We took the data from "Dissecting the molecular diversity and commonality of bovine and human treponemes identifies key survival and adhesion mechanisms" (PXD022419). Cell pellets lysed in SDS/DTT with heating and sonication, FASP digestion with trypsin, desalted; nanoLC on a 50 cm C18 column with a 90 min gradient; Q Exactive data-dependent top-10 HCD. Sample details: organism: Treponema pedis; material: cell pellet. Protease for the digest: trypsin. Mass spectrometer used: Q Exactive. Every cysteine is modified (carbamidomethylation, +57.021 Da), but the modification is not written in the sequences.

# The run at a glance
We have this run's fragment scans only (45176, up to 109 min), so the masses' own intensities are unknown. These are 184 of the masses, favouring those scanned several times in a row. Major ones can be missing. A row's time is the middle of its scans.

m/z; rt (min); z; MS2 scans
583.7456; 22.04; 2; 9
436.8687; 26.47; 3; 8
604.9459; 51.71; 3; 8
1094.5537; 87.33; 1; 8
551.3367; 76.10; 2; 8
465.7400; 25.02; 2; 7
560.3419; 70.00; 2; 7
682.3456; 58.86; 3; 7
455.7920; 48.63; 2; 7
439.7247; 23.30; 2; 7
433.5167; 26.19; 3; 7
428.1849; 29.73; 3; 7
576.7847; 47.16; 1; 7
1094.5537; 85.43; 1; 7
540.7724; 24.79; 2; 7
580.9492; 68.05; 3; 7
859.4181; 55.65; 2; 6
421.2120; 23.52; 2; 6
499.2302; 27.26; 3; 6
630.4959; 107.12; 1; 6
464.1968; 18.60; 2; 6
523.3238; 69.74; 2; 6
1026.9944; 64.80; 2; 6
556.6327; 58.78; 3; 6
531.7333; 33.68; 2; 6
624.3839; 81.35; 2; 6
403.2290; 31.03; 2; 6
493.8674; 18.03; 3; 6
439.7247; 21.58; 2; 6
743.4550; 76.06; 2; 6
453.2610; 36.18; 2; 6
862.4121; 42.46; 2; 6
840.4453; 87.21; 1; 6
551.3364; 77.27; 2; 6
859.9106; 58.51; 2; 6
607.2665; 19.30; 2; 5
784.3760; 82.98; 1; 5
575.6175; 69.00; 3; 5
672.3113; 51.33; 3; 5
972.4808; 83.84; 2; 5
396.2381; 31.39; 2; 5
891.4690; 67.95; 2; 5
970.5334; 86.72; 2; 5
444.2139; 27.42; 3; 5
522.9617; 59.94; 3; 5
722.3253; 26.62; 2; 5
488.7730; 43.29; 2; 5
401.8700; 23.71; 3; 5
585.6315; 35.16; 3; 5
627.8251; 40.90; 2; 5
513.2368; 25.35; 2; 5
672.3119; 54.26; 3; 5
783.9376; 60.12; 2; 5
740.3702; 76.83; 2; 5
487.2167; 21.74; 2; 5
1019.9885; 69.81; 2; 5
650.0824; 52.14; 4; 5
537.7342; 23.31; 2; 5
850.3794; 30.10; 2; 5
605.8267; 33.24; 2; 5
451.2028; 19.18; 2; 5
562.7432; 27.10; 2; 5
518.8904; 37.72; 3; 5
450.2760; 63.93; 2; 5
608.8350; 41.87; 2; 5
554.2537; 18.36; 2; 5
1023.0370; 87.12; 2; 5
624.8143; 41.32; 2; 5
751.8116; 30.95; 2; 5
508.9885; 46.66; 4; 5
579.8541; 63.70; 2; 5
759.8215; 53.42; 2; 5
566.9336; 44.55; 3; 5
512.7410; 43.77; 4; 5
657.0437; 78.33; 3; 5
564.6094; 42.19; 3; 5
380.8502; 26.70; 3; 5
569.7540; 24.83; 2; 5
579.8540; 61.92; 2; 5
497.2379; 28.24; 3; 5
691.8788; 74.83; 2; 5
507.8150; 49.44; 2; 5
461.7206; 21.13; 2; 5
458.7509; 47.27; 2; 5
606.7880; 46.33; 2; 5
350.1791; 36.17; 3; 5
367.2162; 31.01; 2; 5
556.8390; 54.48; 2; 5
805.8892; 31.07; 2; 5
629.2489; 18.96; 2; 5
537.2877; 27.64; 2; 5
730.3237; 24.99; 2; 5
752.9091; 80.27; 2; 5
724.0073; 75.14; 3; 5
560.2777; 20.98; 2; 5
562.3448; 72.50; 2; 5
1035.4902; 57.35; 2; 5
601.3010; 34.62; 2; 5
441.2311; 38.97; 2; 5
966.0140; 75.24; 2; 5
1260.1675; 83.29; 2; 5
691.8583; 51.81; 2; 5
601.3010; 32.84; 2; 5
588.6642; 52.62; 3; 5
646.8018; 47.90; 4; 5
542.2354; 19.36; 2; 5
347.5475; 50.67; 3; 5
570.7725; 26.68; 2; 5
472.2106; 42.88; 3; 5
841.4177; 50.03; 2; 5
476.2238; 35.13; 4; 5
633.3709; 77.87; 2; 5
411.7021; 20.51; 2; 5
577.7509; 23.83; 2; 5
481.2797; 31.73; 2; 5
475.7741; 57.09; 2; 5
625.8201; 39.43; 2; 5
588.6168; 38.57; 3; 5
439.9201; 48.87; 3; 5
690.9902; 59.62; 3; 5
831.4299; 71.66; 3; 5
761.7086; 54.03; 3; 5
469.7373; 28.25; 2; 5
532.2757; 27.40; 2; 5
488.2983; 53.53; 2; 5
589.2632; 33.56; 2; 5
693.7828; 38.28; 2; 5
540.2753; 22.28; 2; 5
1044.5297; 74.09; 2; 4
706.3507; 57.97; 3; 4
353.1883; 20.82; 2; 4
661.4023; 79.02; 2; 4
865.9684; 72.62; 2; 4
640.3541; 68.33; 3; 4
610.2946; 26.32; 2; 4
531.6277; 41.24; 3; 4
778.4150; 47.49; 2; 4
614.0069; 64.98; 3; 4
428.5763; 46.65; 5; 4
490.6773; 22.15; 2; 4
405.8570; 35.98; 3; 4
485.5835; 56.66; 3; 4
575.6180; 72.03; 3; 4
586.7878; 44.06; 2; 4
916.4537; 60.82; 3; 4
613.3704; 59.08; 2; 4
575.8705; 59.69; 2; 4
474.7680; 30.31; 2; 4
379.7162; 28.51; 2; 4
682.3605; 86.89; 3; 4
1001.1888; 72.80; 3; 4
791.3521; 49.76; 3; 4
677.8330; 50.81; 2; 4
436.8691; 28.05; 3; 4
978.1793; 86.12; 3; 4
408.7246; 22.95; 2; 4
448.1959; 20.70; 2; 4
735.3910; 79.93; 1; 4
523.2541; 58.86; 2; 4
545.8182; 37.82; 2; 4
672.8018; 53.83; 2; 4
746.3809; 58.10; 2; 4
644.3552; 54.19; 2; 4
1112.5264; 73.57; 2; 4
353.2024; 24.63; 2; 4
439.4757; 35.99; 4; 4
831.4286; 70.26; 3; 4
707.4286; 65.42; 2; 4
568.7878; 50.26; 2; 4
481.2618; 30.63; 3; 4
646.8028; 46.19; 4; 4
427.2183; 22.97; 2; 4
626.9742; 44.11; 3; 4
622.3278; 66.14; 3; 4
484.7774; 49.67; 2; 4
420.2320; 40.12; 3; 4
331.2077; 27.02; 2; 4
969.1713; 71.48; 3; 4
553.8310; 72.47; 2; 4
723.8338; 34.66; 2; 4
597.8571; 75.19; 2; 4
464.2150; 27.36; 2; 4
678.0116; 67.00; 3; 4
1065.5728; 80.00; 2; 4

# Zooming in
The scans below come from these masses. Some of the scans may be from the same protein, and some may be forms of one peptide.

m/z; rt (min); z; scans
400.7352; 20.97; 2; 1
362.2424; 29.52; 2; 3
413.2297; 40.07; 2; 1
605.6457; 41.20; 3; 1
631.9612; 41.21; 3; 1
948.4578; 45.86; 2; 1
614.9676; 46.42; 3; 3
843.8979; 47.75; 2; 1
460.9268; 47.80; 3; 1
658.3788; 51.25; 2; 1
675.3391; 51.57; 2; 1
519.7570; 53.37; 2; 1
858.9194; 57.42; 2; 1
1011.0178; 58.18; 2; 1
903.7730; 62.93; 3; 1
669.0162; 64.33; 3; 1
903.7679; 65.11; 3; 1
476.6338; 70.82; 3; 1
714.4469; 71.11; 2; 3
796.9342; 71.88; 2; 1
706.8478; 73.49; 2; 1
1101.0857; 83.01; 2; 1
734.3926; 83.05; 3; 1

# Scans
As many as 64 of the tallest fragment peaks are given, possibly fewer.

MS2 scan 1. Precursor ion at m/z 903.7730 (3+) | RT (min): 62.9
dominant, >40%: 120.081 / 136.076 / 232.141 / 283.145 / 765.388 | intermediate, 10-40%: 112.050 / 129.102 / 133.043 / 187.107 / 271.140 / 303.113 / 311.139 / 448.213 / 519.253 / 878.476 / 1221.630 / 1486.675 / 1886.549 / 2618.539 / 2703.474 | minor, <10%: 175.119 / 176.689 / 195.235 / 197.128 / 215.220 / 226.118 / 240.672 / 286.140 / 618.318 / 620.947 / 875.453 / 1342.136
Assigned peaks: 175.12 is y1 +R | 232.14 is y2 +G | 448.21 is y4 +TD | 519.25 is y5 +A | 618.32 is y6 +V | 765.39 is y7 +F | 878.48 is y8 +I | 311.14 is b2 +YF | 283.15 is a2 | 271.14 is int. NGV | 303.11 is int. MNG | 120.08 is immonium F | 136.08 is immonium Y
Candidate peptides:
1. YFMNGVYIENKEDNLIFVATDGR selected as M+1 (40%)
2. YFMNGVYIENKEDN[Deamidated]LIFVATDGR (30%)
3. YFMN[Deamidated]GVYIENKEDNLIFVATDGR (15%)
A deamidated peptide is hard to tell from a heavier isotope of the unmodified one.
Protein: Beta sliding clamp (dnaN, S5ZL25, Treponema pedis)

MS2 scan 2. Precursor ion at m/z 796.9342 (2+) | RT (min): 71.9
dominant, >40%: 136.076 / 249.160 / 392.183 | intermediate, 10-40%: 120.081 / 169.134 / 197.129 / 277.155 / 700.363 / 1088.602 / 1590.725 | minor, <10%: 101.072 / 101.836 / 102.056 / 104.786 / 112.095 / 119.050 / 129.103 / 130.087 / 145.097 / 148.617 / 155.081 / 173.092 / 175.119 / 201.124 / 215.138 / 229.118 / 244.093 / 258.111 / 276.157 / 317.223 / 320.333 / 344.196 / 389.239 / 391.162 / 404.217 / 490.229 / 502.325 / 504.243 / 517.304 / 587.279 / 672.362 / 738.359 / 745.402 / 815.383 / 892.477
Assigned peaks: 276.16 is y2 +EK | 389.24 is y3 +L | 502.33 is y4 +L | 745.40 is y6 +NE | 892.48 is y7 +F | 1088.60 is y9 +PV | 277.16 is b2 +YI | 392.18 is b3 +D | 129.10 is y1-H2O | 130.09 is y1-NH3 | 249.16 is a2 | 169.13 is int. PV-CO | 197.13 is int. PV | 201.12 is int. ID-CO | 229.12 is int. ID | 244.09 is int. NE | 344.20 is int. PVF | 391.16 is int. FNE | 490.23 is int. VFNE | 504.24 is int. FNEL | 587.28 is int. PVFNE | 700.36 is int. PVFNEL | 102.06 is immonium E | 120.08 is immonium F | 136.08 is immonium Y
Candidate peptides:
1. YIDLPVFNELLEK (99%)
Protein: Lipoprotein (TPE_1219, S6A8F0, Treponema pedis)

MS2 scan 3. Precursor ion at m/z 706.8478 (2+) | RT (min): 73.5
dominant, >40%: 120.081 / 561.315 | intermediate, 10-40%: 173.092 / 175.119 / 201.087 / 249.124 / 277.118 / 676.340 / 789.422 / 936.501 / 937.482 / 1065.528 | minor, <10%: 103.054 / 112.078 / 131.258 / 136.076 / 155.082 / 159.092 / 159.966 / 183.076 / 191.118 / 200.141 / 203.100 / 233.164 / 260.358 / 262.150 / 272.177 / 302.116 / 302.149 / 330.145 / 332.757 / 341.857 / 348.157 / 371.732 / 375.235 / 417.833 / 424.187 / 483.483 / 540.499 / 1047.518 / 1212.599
Assigned peaks: 175.12 is y1 +R | 262.15 is y2 +S | 375.24 is y3 +L | 561.32 is y4 +W | 676.34 is y5 +D | 789.42 is y6 +I | 936.50 is y7 +F | 1065.53 is y8 +E | 1212.60 is y9 +F | 201.09 is b2 +EA | 348.16 is b3 +F | 1047.52 is y8-H2O | 183.08 is b2-H2O | 330.15 is b3-H2O | 173.09 is a2 | 249.12 is int. FE-CO | 277.12 is int. FE | 302.12 is int. DW | 424.19 is int. FEF | 120.08 is immonium F | 159.09 is immonium W
Candidate peptides:
1. EAFEFIDWLSR (99%)
Protein: 4-alpha-glucanotransferase (malQ, S5ZWW9, Treponema pedis)

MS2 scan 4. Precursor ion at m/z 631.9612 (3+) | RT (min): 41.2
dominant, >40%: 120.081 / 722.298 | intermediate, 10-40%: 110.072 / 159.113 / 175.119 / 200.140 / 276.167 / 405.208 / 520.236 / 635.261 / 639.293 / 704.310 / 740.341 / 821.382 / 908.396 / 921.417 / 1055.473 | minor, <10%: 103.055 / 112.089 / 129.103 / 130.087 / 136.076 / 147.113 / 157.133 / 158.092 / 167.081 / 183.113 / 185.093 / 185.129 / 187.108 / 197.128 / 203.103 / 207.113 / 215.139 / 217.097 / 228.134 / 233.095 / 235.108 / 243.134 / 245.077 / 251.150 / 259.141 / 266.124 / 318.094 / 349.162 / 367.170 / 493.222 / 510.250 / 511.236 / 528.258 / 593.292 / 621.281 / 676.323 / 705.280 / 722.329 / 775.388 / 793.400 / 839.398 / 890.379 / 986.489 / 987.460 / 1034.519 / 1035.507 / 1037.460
Assigned peaks: 175.12 is y1 +R | 276.17 is y2 +T | 405.21 is y3 +E | 520.24 is y4 +D | 635.26 is y5 +D | 722.30 is y6 +S | 908.40 is y8 +SV | 1055.47 is y9 +F | 511.24 is b4 | 639.29 is b5 +Q | 740.34 is b6 +T | 839.40 is b7 +V | 986.49 is b8 +F | 158.09 is y1-NH3 | 259.14 is y2-NH3 | 705.28 is y6-NH3 | 890.38 is y8-H2O | 1037.46 is y9-H2O | 493.22 is b4-H2O | 621.28 is b5-H2O | 722.33 is b6-H2O | 528.26 is b9-H2O 2+ | 233.10 is a2 | 159.11 is int. SV-CO | 187.11 is int. SV | 207.11 is int. FS-CO | 217.10 is int. FS-H2O | 235.11 is int. FS | 245.08 is int. DE | 251.15 is int. IH | 266.12 is int. HQ | 318.09 is int. SDD | 349.16 is int. HQT-H2O | 367.17 is int. HQT | 510.25 is int. MIHQ | 110.07 is immonium H | 120.08 is immonium F
Candidate peptides:
1. EMIHQTVFSVSDDETR (99%)
Protein: Beta sliding clamp (dnaN, S5ZL25, Treponema pedis)

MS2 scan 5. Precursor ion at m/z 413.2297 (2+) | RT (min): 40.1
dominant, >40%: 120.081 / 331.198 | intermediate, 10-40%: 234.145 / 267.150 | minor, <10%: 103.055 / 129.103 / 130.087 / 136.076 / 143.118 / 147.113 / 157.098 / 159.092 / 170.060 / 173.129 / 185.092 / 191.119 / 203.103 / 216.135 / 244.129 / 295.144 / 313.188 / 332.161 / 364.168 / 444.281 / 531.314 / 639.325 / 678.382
Assigned peaks: 147.11 is y1 +K | 234.15 is y2 +S | 331.20 is y3 +P | 444.28 is y4 +I | 531.31 is y5 +S | 678.38 is y6 +F | 295.14 is b2 +FF | 129.10 is y1-H2O | 130.09 is y1-NH3 | 216.14 is y2-H2O | 313.19 is y3-H2O | 364.17 is b3-H2O | 267.15 is a2 | 157.10 is int. PS-CO | 185.09 is int. PS | 120.08 is immonium F
Candidate peptides:
1. FFSIPSK (99%)
Protein: Beta sliding clamp (dnaN, S5ZL25, Treponema pedis)

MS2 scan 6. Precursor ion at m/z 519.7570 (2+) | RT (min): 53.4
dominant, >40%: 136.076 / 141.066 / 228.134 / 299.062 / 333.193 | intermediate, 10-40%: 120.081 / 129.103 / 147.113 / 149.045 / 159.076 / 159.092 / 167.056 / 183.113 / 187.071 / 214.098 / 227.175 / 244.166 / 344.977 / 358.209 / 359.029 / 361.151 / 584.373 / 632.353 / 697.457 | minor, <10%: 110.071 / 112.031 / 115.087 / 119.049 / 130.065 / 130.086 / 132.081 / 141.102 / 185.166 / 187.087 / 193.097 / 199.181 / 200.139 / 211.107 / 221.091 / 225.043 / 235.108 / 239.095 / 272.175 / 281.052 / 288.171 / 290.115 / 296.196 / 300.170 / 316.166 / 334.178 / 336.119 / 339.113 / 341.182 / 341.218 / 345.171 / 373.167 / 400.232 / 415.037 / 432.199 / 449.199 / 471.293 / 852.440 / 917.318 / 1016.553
Assigned peaks: 147.11 is y1 +K | 333.19 is y2 +W | 632.35 is y4 +LW | 852.44 is y6 +GY | 187.07 is b2 +AD | 129.10 is y1-H2O | 130.09 is y1-NH3 | 316.17 is y2-NH3 | 159.08 is a2 | 334.18 is int. GYL | 336.12 is int. DGY | 136.08 is immonium Y | 159.09 is immonium W
Candidate peptides:
1. ADGYLWWK (95%)
Protein: 4-alpha-glucanotransferase (malQ, S5ZWW9, Treponema pedis)
Probably co-isolated: LNILLLNPK/2 at m/z 519.34, with 228.13 is b2 | 244.17 is y2 | 341.22 is b3 | 358.21 is y3 | 471.29 is y4 | 584.37 is y5 | 697.46 is y6

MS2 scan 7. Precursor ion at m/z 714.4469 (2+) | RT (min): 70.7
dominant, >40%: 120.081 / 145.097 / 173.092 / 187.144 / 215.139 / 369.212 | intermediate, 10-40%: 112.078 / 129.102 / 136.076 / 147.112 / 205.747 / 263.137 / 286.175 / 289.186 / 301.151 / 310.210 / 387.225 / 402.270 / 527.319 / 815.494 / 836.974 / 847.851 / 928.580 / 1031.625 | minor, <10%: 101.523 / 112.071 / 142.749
Assigned peaks: 147.11 is y1 +K | 289.19 is y3 +AA | 402.27 is y4 +L | 815.49 is y8 | 928.58 is y9 +L | 173.09 is b2 +TA | 286.18 is b3 +L | 387.23 is b4 +T | 129.10 is y1-H2O | 369.21 is b4-H2O | 145.10 is a2 | 187.14 is int. LT-CO | 215.14 is int. LT | 301.15 is int. SNV
Candidate peptides:
1. TALTILSNVLLAAK (99%)
Protein: Beta sliding clamp (dnaN, S5ZL25, Treponema pedis)

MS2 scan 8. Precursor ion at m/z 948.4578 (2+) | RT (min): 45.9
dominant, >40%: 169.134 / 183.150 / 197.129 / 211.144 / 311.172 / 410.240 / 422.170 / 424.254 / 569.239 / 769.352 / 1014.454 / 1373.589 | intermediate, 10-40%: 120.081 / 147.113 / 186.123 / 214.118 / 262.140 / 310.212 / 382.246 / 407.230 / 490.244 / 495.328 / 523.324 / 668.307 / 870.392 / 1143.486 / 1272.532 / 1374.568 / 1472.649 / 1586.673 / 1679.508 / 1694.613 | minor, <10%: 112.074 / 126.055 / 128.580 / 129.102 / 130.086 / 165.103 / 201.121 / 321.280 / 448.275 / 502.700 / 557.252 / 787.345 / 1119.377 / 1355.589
Assigned peaks: 147.11 is y1 +K | 262.14 is y2 +D | 422.17 is y3 +C | 569.24 is y4 +F | 668.31 is y5 +V | 769.35 is y6 +T | 870.39 is y7 +T | 1014.45 is y9 +GS | 1143.49 is y10 +E | 1272.53 is y11 +E | 1373.59 is y12 +T | 1472.65 is y13 +V | 1586.67 is y14 +N | 211.14 is b2 +IP | 310.21 is b3 +V | 424.25 is b4 +N | 523.32 is b5 +V | 129.10 is y1-H2O | 130.09 is y1-NH3 | 1355.59 is y12-H2O | 407.23 is b4-NH3 | 183.15 is a2 | 495.33 is a5 | 169.13 is int. PV-CO | 186.12 is int. VN-CO | 197.13 is int. PV | 201.12 is int. VT | 214.12 is int. VN | 311.17 is int. PVN | 410.24 is int. PVNV | 120.08 is immonium F
Candidate peptides:
1. IPVNVTEEGSTTVFCDK (99%)
Protein: Beta sliding clamp (dnaN, S5ZL25, Treponema pedis)

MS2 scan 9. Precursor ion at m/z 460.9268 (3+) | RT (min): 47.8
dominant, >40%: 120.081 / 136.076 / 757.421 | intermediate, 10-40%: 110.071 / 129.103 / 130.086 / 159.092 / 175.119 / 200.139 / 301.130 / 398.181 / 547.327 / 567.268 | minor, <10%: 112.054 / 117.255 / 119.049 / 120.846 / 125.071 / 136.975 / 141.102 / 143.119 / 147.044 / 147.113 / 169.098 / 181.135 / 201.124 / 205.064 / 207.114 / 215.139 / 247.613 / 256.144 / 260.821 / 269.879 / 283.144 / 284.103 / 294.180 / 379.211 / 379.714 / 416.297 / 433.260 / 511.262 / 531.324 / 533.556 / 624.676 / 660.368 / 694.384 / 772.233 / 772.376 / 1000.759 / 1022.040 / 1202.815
Assigned peaks: 175.12 is y1 +R | 416.30 is y3 +LK | 531.32 is y4 +D | 660.37 is y5 +E | 757.42 is y6 +P | 379.21 is y6 2+ | 511.26 is b4 | 200.14 is y3-NH3 2+ | 398.18 is int. PWN | 159.09 is immonium W
Candidate peptides:
1. LPWNIPEDLKR (99%)
Protein: Dihydrofolate reductase (TPE_1666, S6A0F0, Treponema pedis)

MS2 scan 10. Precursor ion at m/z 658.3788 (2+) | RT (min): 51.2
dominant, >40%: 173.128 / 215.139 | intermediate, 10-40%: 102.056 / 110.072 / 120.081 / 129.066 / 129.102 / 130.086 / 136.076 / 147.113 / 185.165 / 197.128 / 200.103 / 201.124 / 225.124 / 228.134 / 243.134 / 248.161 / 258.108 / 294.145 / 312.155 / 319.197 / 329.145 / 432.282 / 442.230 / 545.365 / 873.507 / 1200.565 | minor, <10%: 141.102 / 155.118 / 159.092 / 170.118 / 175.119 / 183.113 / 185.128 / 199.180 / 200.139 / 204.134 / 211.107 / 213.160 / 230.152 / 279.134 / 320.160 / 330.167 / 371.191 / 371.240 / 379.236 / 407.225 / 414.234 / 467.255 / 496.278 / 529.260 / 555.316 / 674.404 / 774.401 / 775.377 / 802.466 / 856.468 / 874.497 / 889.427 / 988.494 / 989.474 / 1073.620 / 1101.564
Assigned peaks: 147.11 is y1 +K | 248.16 is y2 +T | 319.20 is y3 +A | 432.28 is y4 +I | 545.37 is y5 +I | 674.40 is y6 +E | 802.47 is y7 +Q | 873.51 is y8 +A | 1073.62 is y10 +SI | 243.13 is b2 +EI | 330.17 is b3 +S | 129.10 is y1-H2O | 130.09 is y1-NH3 | 230.15 is y2-H2O | 225.12 is b2-H2O | 312.16 is b3-H2O | 496.28 is b5-H2O | 102.06 is a1 | 215.14 is a2 | 173.13 is int. IS-CO | 183.11 is int. IS-H2O | 185.13 is int. IA | 200.10 is int. AQ | 201.12 is int. IS | 258.11 is int. QE | 329.15 is int. AQE | 371.19 is int. QEI | 442.23 is int. IAQE
Candidate peptides:
1. EISIAQEIIATK (99%)
Protein: Beta sliding clamp (dnaN, S5ZL25, Treponema pedis)

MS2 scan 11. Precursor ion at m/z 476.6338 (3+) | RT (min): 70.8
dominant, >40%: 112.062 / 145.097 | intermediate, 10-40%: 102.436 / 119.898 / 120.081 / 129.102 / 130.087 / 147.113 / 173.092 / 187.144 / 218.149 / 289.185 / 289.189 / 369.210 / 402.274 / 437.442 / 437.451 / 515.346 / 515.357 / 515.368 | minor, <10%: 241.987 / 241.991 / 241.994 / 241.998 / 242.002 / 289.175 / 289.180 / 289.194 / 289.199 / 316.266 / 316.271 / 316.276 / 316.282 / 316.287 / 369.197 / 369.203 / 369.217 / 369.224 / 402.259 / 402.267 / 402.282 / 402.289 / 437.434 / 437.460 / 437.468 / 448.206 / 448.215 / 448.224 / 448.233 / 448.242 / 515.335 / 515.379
The same neutral mass as scan 7, at another charge and at about the same time. Recurring here: scan 7's b2, y1, y3 and y4.
Assigned peaks: 147.11 is y1 +K | 218.15 is y2 +A | 289.19 is y3 +A | 145.10 is y3 2+ | 402.27 is y4 +L | 515.36 is y5 +L | 173.09 is b2 +TA | 129.10 is y1-H2O | 130.09 is y1-NH3 | 369.21 is b4-H2O
Candidate peptides:
1. TALTILSNVLLAAK (90%)
Protein: Beta sliding clamp (dnaN, S5ZL25, Treponema pedis)

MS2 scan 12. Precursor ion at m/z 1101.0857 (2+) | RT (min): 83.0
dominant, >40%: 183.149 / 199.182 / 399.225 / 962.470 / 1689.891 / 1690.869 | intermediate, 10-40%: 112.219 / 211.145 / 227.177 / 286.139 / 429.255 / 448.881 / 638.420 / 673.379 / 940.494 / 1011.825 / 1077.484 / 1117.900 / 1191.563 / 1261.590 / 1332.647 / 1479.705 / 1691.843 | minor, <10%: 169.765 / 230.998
Assigned peaks: 673.38 is y5 | 962.47 is y8 +SSD | 1077.48 is y9 +D | 1332.65 is y12 +AAL | 1479.71 is y13 +F | 1689.89 is y15 +PI | 227.18 is b2 +LI | 399.23 is b4 +GD | 199.18 is a2 | 183.15 is int. IP-CO | 211.15 is int. IP | 286.14 is int. IGD
Candidate peptides:
1. LIGDIPIFAALDSSDVWVNR (90%)
Protein: 4-alpha-glucanotransferase (malQ, S5ZWW9, Treponema pedis)

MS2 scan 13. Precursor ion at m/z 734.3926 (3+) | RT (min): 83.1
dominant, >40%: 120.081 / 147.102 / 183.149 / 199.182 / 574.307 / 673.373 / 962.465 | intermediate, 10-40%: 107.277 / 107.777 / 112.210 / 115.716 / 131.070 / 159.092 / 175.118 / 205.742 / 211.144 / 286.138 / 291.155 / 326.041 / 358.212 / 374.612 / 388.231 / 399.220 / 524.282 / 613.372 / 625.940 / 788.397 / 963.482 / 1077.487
The same neutral mass as scan 12, in a different charge state and at about the same time. Recurring here: scan 12's b4, y5, y8 and y9.
Assigned peaks: 175.12 is y1 +R | 388.23 is y3 +VN | 574.31 is y4 +W | 673.37 is y5 +V | 788.40 is y6 +D | 962.47 is y8 +SS | 1077.49 is y9 +D | 399.22 is b4 | 199.18 is a2 | 183.15 is int. IP-CO | 211.14 is int. IP | 286.14 is int. IGD | 358.21 is int. PIF | 120.08 is immonium F | 159.09 is immonium W
Candidate peptides:
1. LIGDIPIFAALDSSDVWVNR (90%)
Protein: 4-alpha-glucanotransferase (malQ, S5ZWW9, Treponema pedis)

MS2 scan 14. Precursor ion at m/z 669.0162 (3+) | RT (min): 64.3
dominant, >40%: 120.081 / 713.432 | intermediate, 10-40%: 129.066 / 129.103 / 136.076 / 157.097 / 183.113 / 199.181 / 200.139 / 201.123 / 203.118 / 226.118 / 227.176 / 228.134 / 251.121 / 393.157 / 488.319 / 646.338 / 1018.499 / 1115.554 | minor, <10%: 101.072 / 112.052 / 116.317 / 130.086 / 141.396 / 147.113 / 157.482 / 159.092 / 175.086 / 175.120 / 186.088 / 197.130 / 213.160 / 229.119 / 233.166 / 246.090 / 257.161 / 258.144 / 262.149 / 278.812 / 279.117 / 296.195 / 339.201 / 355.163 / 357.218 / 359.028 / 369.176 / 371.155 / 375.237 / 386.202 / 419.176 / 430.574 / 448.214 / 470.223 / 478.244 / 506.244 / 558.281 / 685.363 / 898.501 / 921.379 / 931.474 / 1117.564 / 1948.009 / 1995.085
Assigned peaks: 147.11 is y1 +K | 646.34 is y5 | 931.47 is y8 +GEV | 1018.50 is y9 +S | 1115.55 is y10 +P | 558.28 is y10 2+ | 279.12 is b2 +FM | 393.16 is b3 +N | 506.24 is b4 +I | 129.10 is y1-H2O | 130.09 is y1-NH3 | 257.16 is y2-H2O | 258.14 is y2-NH3 | 386.20 is y3-H2O | 251.12 is a2 | 478.24 is a4 | 371.16 is int. PSGE | 470.22 is int. PSGEV | 101.07 is immonium Q | 120.08 is immonium F
Candidate peptides:
1. FMNIISALPSGEVELEQK (90%)
Protein: Beta sliding clamp (dnaN, S5ZL25, Treponema pedis)

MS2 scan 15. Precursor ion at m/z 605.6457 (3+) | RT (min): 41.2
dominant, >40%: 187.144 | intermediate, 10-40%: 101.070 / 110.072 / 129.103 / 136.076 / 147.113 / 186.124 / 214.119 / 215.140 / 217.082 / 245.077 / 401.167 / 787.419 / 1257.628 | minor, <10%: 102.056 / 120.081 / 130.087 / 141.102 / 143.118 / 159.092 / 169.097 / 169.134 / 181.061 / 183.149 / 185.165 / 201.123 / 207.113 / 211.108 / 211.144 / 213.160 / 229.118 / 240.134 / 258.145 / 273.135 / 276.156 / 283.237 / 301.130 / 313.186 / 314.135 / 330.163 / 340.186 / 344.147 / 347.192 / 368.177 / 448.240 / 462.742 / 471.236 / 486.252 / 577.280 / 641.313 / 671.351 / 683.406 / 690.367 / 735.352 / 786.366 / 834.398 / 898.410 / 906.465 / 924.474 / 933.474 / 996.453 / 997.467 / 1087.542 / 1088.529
Assigned peaks: 147.11 is y1 +K | 276.16 is y2 +E | 347.19 is y3 +A | 448.24 is y4 +T | 577.28 is y5 +E | 690.37 is y6 +I | 787.42 is y7 +P | 924.47 is y8 +H | 462.74 is y8 2+ | 1087.54 is y9 +Y | 215.14 is b2 +TI | 330.16 is b3 +D | 129.10 is y1-H2O | 130.09 is y1-NH3 | 258.15 is y2-H2O | 906.47 is y8-H2O | 187.14 is a2 | 183.15 is int. PI-CO | 201.12 is int. ID-CO | 211.14 is int. PI | 217.08 is int. DE-CO | 229.12 is int. ID | 245.08 is int. DE | 273.14 is int. YH-CO | 301.13 is int. YH | 340.19 is int. PIE | 344.15 is int. DEV | 401.17 is int. DEVG | 471.24 is int. GIYH | 641.31 is int. PIETAE | 102.06 is immonium E | 110.07 is immonium H | 136.08 is immonium Y
Candidate peptides:
1. TIDEVGIYHPIETAEK (99%)
Protein: Small ribosomal subunit protein bS16 (rpsP, S6A966, Treponema pedis)

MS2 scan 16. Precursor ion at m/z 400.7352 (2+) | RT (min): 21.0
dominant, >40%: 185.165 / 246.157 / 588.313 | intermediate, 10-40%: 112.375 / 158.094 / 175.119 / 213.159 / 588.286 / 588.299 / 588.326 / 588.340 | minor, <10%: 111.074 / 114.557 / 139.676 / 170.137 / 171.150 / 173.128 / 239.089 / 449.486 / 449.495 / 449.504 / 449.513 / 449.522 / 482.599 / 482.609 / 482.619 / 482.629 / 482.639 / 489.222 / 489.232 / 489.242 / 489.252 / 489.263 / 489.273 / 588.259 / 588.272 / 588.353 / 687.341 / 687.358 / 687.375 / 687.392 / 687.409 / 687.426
Assigned peaks: 175.12 is y1 +R | 246.16 is y2 +A | 489.24 is y4 +QD | 588.31 is y5 +V | 687.38 is y6 +V | 213.16 is b2 +IV | 158.09 is y1-NH3 | 185.17 is a2
Candidate peptides:
1. IVVQDAR (98%)
Protein: Small ribosomal subunit protein bS16 (rpsP, S6A966, Treponema pedis)

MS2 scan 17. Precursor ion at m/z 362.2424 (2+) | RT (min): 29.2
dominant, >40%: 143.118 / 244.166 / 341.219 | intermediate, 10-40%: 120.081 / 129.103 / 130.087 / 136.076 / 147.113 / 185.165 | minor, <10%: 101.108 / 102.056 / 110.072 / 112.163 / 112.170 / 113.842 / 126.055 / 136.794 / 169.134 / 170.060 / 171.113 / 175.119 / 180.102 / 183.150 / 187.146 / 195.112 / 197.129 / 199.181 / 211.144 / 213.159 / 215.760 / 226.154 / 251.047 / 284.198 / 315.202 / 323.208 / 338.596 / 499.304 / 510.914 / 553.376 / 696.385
Assigned peaks: 147.11 is y1 +K | 244.17 is y2 +P | 341.22 is y3 +P | 553.38 is y5 +IV | 171.11 is b2 +GI | 284.20 is b3 +I | 129.10 is y1-H2O | 130.09 is y1-NH3 | 226.15 is y2-H2O | 323.21 is y3-H2O | 143.12 is a2 | 169.13 is int. VP-CO | 185.17 is int. IV-CO | 195.11 is int. PP | 197.13 is int. VP | 213.16 is int. IV | 101.11 is immonium K
Candidate peptides:
1. GIIVPPK (95%)
Protein: Beta sliding clamp (dnaN, S5ZL25, Treponema pedis)

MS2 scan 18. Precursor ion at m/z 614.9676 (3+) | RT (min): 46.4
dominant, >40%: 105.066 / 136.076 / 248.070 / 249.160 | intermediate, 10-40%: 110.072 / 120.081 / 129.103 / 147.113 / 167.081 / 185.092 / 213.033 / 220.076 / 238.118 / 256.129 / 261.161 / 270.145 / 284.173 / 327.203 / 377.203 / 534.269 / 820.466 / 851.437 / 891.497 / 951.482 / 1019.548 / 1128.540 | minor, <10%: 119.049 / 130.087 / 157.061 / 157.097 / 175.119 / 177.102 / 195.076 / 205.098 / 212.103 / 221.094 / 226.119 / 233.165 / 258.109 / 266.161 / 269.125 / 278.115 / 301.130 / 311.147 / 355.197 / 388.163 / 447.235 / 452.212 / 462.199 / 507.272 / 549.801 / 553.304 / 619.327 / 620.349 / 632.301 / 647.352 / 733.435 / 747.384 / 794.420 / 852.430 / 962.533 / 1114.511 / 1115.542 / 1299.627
Assigned peaks: 147.11 is y1 +K | 284.17 is y2 +H | 447.24 is y3 +Y | 534.27 is y4 +S | 647.35 is y5 +I | 794.42 is y6 +F | 851.44 is y7 +G | 1128.54 is y9 +NY | 248.07 is b2 +SC | 129.10 is y1-H2O | 130.09 is y1-NH3 | 266.16 is y2-H2O | 220.08 is a2 | 238.12 is int. PSA-H2O | 256.13 is int. PSA | 355.20 is int. PSAV | 388.16 is int. SYH | 632.30 is int. PSAVNY | 110.07 is immonium H | 120.08 is immonium F | 136.08 is immonium Y
Candidate peptides:
1. SCIPSAVNYGFISYHK (99%)
Protein: 4-alpha-glucanotransferase (malQ, S5ZWW9, Treponema pedis)
Probably co-isolated: NPGAASIIQGFR/2 at m/z 615.83, with 175.12 is y1 | 212.10 is b2 | 269.13 is b3 | 507.27 is y4 | 620.35 is y5 | 733.44 is y6 | 820.47 is y7

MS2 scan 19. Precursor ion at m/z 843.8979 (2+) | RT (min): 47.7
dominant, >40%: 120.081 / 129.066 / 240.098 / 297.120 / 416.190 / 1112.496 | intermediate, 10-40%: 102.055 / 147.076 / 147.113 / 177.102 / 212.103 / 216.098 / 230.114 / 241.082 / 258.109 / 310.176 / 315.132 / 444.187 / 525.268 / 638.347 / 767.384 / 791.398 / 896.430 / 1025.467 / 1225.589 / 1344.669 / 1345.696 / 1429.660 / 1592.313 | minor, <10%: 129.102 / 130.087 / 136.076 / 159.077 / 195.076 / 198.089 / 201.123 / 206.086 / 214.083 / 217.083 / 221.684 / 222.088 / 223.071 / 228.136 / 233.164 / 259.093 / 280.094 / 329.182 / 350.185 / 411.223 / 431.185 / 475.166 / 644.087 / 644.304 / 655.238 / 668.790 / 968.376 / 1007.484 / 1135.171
Assigned peaks: 147.11 is y1 +K | 310.18 is y2 +Y | 411.22 is y3 +T | 525.27 is y4 +N | 638.35 is y5 +L | 767.38 is y6 +E | 896.43 is y7 +E | 1025.47 is y8 +E | 1112.50 is y9 +S | 1225.59 is y10 +L | 1429.66 is y12 +GF | 258.11 is b2 +EQ | 315.13 is b3 +G | 129.10 is y1-H2O | 130.09 is y1-NH3 | 1007.48 is y8-H2O | 240.10 is b2-H2O | 241.08 is b2-NH3 | 297.12 is b3-H2O | 444.19 is b4-H2O | 644.30 is b6-H2O | 102.06 is a1 | 230.11 is a2 | 201.12 is int. LS | 216.10 is int. NT | 217.08 is int. SE | 259.09 is int. EE | 329.18 is int. LNT | 475.17 is int. SEEE | 120.08 is immonium F | 136.08 is immonium Y
Candidate peptides:
1. EQGFLSEEELNTYK (99%)
Protein: 4-alpha-glucanotransferase (malQ, S5ZWW9, Treponema pedis)

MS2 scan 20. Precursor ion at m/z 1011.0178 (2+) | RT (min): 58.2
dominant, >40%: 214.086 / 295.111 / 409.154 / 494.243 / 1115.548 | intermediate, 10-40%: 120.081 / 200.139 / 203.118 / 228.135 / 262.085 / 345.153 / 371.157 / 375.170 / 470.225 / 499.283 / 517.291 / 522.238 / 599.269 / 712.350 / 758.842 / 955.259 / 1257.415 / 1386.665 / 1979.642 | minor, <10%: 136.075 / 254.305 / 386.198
Against scan 14, the neutral mass is about 15.99 Da heavier. Shared peaks include that scan's y10. Shifted by that mass: that scan's b2 to 295.11, b3 to 409.15, b4 to 522.24.
Assigned peaks: 1115.55 is y10 | 295.11 is b2 +FM[Oxidation] | 409.15 is b3 +N | 522.24 is b4 +I | 386.20 is y3-H2O | 499.28 is y4-H2O | 345.15 is b3-CH4SO | 494.24 is a4 | 200.14 is int. NI-CO | 228.14 is int. NI | 262.09 is int. M[Oxidation]N | 371.16 is int. PSGE | 375.17 is int. M[Oxidation]NI | 470.23 is int. PSGEV | 599.27 is int. PSGEVE | 120.08 is immonium F
Candidate peptides:
1. FM[Oxidation]NIISALPSGEVELEQK (90%)
Protein: Beta sliding clamp (dnaN, S5ZL25, Treponema pedis)

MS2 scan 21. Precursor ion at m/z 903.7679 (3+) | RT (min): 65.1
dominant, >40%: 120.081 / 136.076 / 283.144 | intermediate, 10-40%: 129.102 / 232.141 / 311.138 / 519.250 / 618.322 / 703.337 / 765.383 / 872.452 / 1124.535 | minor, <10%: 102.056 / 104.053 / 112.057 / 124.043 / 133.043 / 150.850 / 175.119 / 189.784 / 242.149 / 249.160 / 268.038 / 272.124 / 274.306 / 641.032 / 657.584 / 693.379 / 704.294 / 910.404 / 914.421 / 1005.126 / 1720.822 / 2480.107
Assigned peaks: 175.12 is y1 +R | 232.14 is y2 +G | 519.25 is y5 +ATD | 618.32 is y6 +V | 765.38 is y7 +F | 1720.82 is y15 | 311.14 is b2 +YF | 283.14 is a2 | 272.12 is int. N[Deamidated]GV | 102.06 is immonium E | 104.05 is immonium M | 120.08 is immonium F | 136.08 is immonium Y
Candidate peptides:
1. YFMN[Deamidated]GVYIENKEDNLIFVATDGR (70%)
2. YFMNGVYIENKEDN[Deamidated]LIFVATDGR (10%)
3. YFMNGVYIEN[Deamidated]KEDNLIFVATDGR (10%)
Protein: Beta sliding clamp (dnaN, S5ZL25, Treponema pedis)

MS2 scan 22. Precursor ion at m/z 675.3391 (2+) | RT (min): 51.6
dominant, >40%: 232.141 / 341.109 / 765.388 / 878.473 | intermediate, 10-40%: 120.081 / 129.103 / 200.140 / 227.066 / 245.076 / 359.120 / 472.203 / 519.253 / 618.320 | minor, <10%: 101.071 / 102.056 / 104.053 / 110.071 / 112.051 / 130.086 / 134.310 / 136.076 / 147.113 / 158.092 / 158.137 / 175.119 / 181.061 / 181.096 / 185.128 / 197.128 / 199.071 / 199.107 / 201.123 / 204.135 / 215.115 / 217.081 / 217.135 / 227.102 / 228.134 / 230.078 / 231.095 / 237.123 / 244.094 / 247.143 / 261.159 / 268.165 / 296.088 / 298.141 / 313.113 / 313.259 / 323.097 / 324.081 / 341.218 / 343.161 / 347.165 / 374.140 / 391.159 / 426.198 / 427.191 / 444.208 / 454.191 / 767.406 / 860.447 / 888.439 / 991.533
Assigned peaks: 175.12 is y1 +R | 232.14 is y2 +G | 347.17 is y3 +D | 519.25 is y5 +AT | 618.32 is y6 +V | 765.39 is y7 +F | 878.47 is y8 +I | 245.08 is b2 +ED | 359.12 is b3 +N | 472.20 is b4 +L | 158.09 is y1-NH3 | 215.12 is y2-NH3 | 227.07 is b2-H2O | 341.11 is b3-H2O | 454.19 is b4-H2O | 102.06 is a1 | 217.08 is a2 | 444.21 is a4 | 200.14 is int. NL-CO | 228.13 is int. NL | 230.08 is int. DN | 247.14 is int. FV | 261.16 is int. IF | 341.22 is int. NLI | 343.16 is int. DNL | 120.08 is immonium F
Candidate peptides:
1. EDNLIFVATDGR (99%)
Protein: Beta sliding clamp (dnaN, S5ZL25, Treponema pedis)

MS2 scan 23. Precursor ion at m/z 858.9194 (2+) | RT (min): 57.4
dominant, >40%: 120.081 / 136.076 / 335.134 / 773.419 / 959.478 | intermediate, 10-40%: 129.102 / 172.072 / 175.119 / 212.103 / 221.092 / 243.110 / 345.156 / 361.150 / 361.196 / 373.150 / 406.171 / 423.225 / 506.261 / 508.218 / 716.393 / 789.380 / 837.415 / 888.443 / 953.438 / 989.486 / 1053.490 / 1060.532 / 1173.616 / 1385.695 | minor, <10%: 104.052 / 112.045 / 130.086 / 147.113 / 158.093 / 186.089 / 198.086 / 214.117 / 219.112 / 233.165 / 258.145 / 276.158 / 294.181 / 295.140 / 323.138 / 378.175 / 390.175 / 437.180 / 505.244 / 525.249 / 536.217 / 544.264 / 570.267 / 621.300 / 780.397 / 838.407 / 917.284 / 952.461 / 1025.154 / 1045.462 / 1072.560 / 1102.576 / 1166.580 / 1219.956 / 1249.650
Assigned peaks: 175.12 is y1 +R | 361.20 is y2 +W | 789.38 is y5 +NWQ | 959.48 is y7 +GI | 1072.56 is y8 +L | 1173.62 is y9 +T | 158.09 is y1-NH3 | 104.05 is immonium M
Candidate peptides:
1. MNSPNTLGINWQWR (90%)
Protein: 4-alpha-glucanotransferase (malQ, S5ZWW9, Treponema pedis)

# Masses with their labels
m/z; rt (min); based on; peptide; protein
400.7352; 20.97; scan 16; IVVQDAR; rpsP
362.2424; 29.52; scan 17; GIIVPPK; dnaN
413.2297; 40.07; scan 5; FFSIPSK; dnaN
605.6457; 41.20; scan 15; TIDEVGIYHPIETAEK; rpsP
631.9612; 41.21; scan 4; EMIHQTVFSVSDDETR; dnaN
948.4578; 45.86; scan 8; IPVNVTEEGSTTVFCDK; dnaN
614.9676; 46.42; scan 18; SCIPSAVNYGFISYHK; malQ
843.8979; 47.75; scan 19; EQGFLSEEELNTYK; malQ
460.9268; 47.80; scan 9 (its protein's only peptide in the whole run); LPWNIPEDLKR; Dihydrofolate reductase (S6A0F0) (rests on one peptide)
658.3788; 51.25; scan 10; EISIAQEIIATK; dnaN
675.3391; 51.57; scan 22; EDNLIFVATDGR; dnaN
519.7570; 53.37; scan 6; ADGYLWWK; malQ
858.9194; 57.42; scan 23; MNSPNTLGINWQWR; malQ
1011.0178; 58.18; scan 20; FM[Oxidation]NIISALPSGEVELEQK; dnaN
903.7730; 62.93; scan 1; YFMNGVYIENKEDNLIFVATDGR selected as M+1 (uncertain); dnaN
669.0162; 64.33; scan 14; FMNIISALPSGEVELEQK; dnaN
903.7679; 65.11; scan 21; YFMN[Deamidated]GVYIENKEDNLIFVATDGR (uncertain); dnaN
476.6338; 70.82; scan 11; TALTILSNVLLAAK; dnaN
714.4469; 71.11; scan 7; TALTILSNVLLAAK; dnaN
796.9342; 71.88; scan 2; YIDLPVFNELLEK; Lipoprotein (S6A8F0)
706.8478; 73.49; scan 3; EAFEFIDWLSR; malQ
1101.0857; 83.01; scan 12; LIGDIPIFAALDSSDVWVNR; malQ
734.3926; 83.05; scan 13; LIGDIPIFAALDSSDVWVNR; malQ

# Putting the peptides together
- Scans 1, 4, 5, 7, 8, 10, 11, 14, 17, 20, 21 and 22: 9 peptides of Beta sliding clamp (dnaN, S5ZL25, Treponema pedis). These scans cover residues 13-38, 57-91, 127-133, 137-175 and 193-199 of its 367 residues.
- Scans 3, 6, 12, 13, 18, 19 and 23: 6 peptides of 4-alpha-glucanotransferase (malQ, S5ZWW9, Treponema pedis). These scans cover residues 26-36, 77-90, 96-111, 229-248, 289-296 and 503-516 of its 540 residues.
- Scans 15 and 16: 2 peptides of Small ribosomal subunit protein bS16 (rpsP, S6A966, Treponema pedis). These scans cover residues 19-25 and 32-47 of its 81 residues.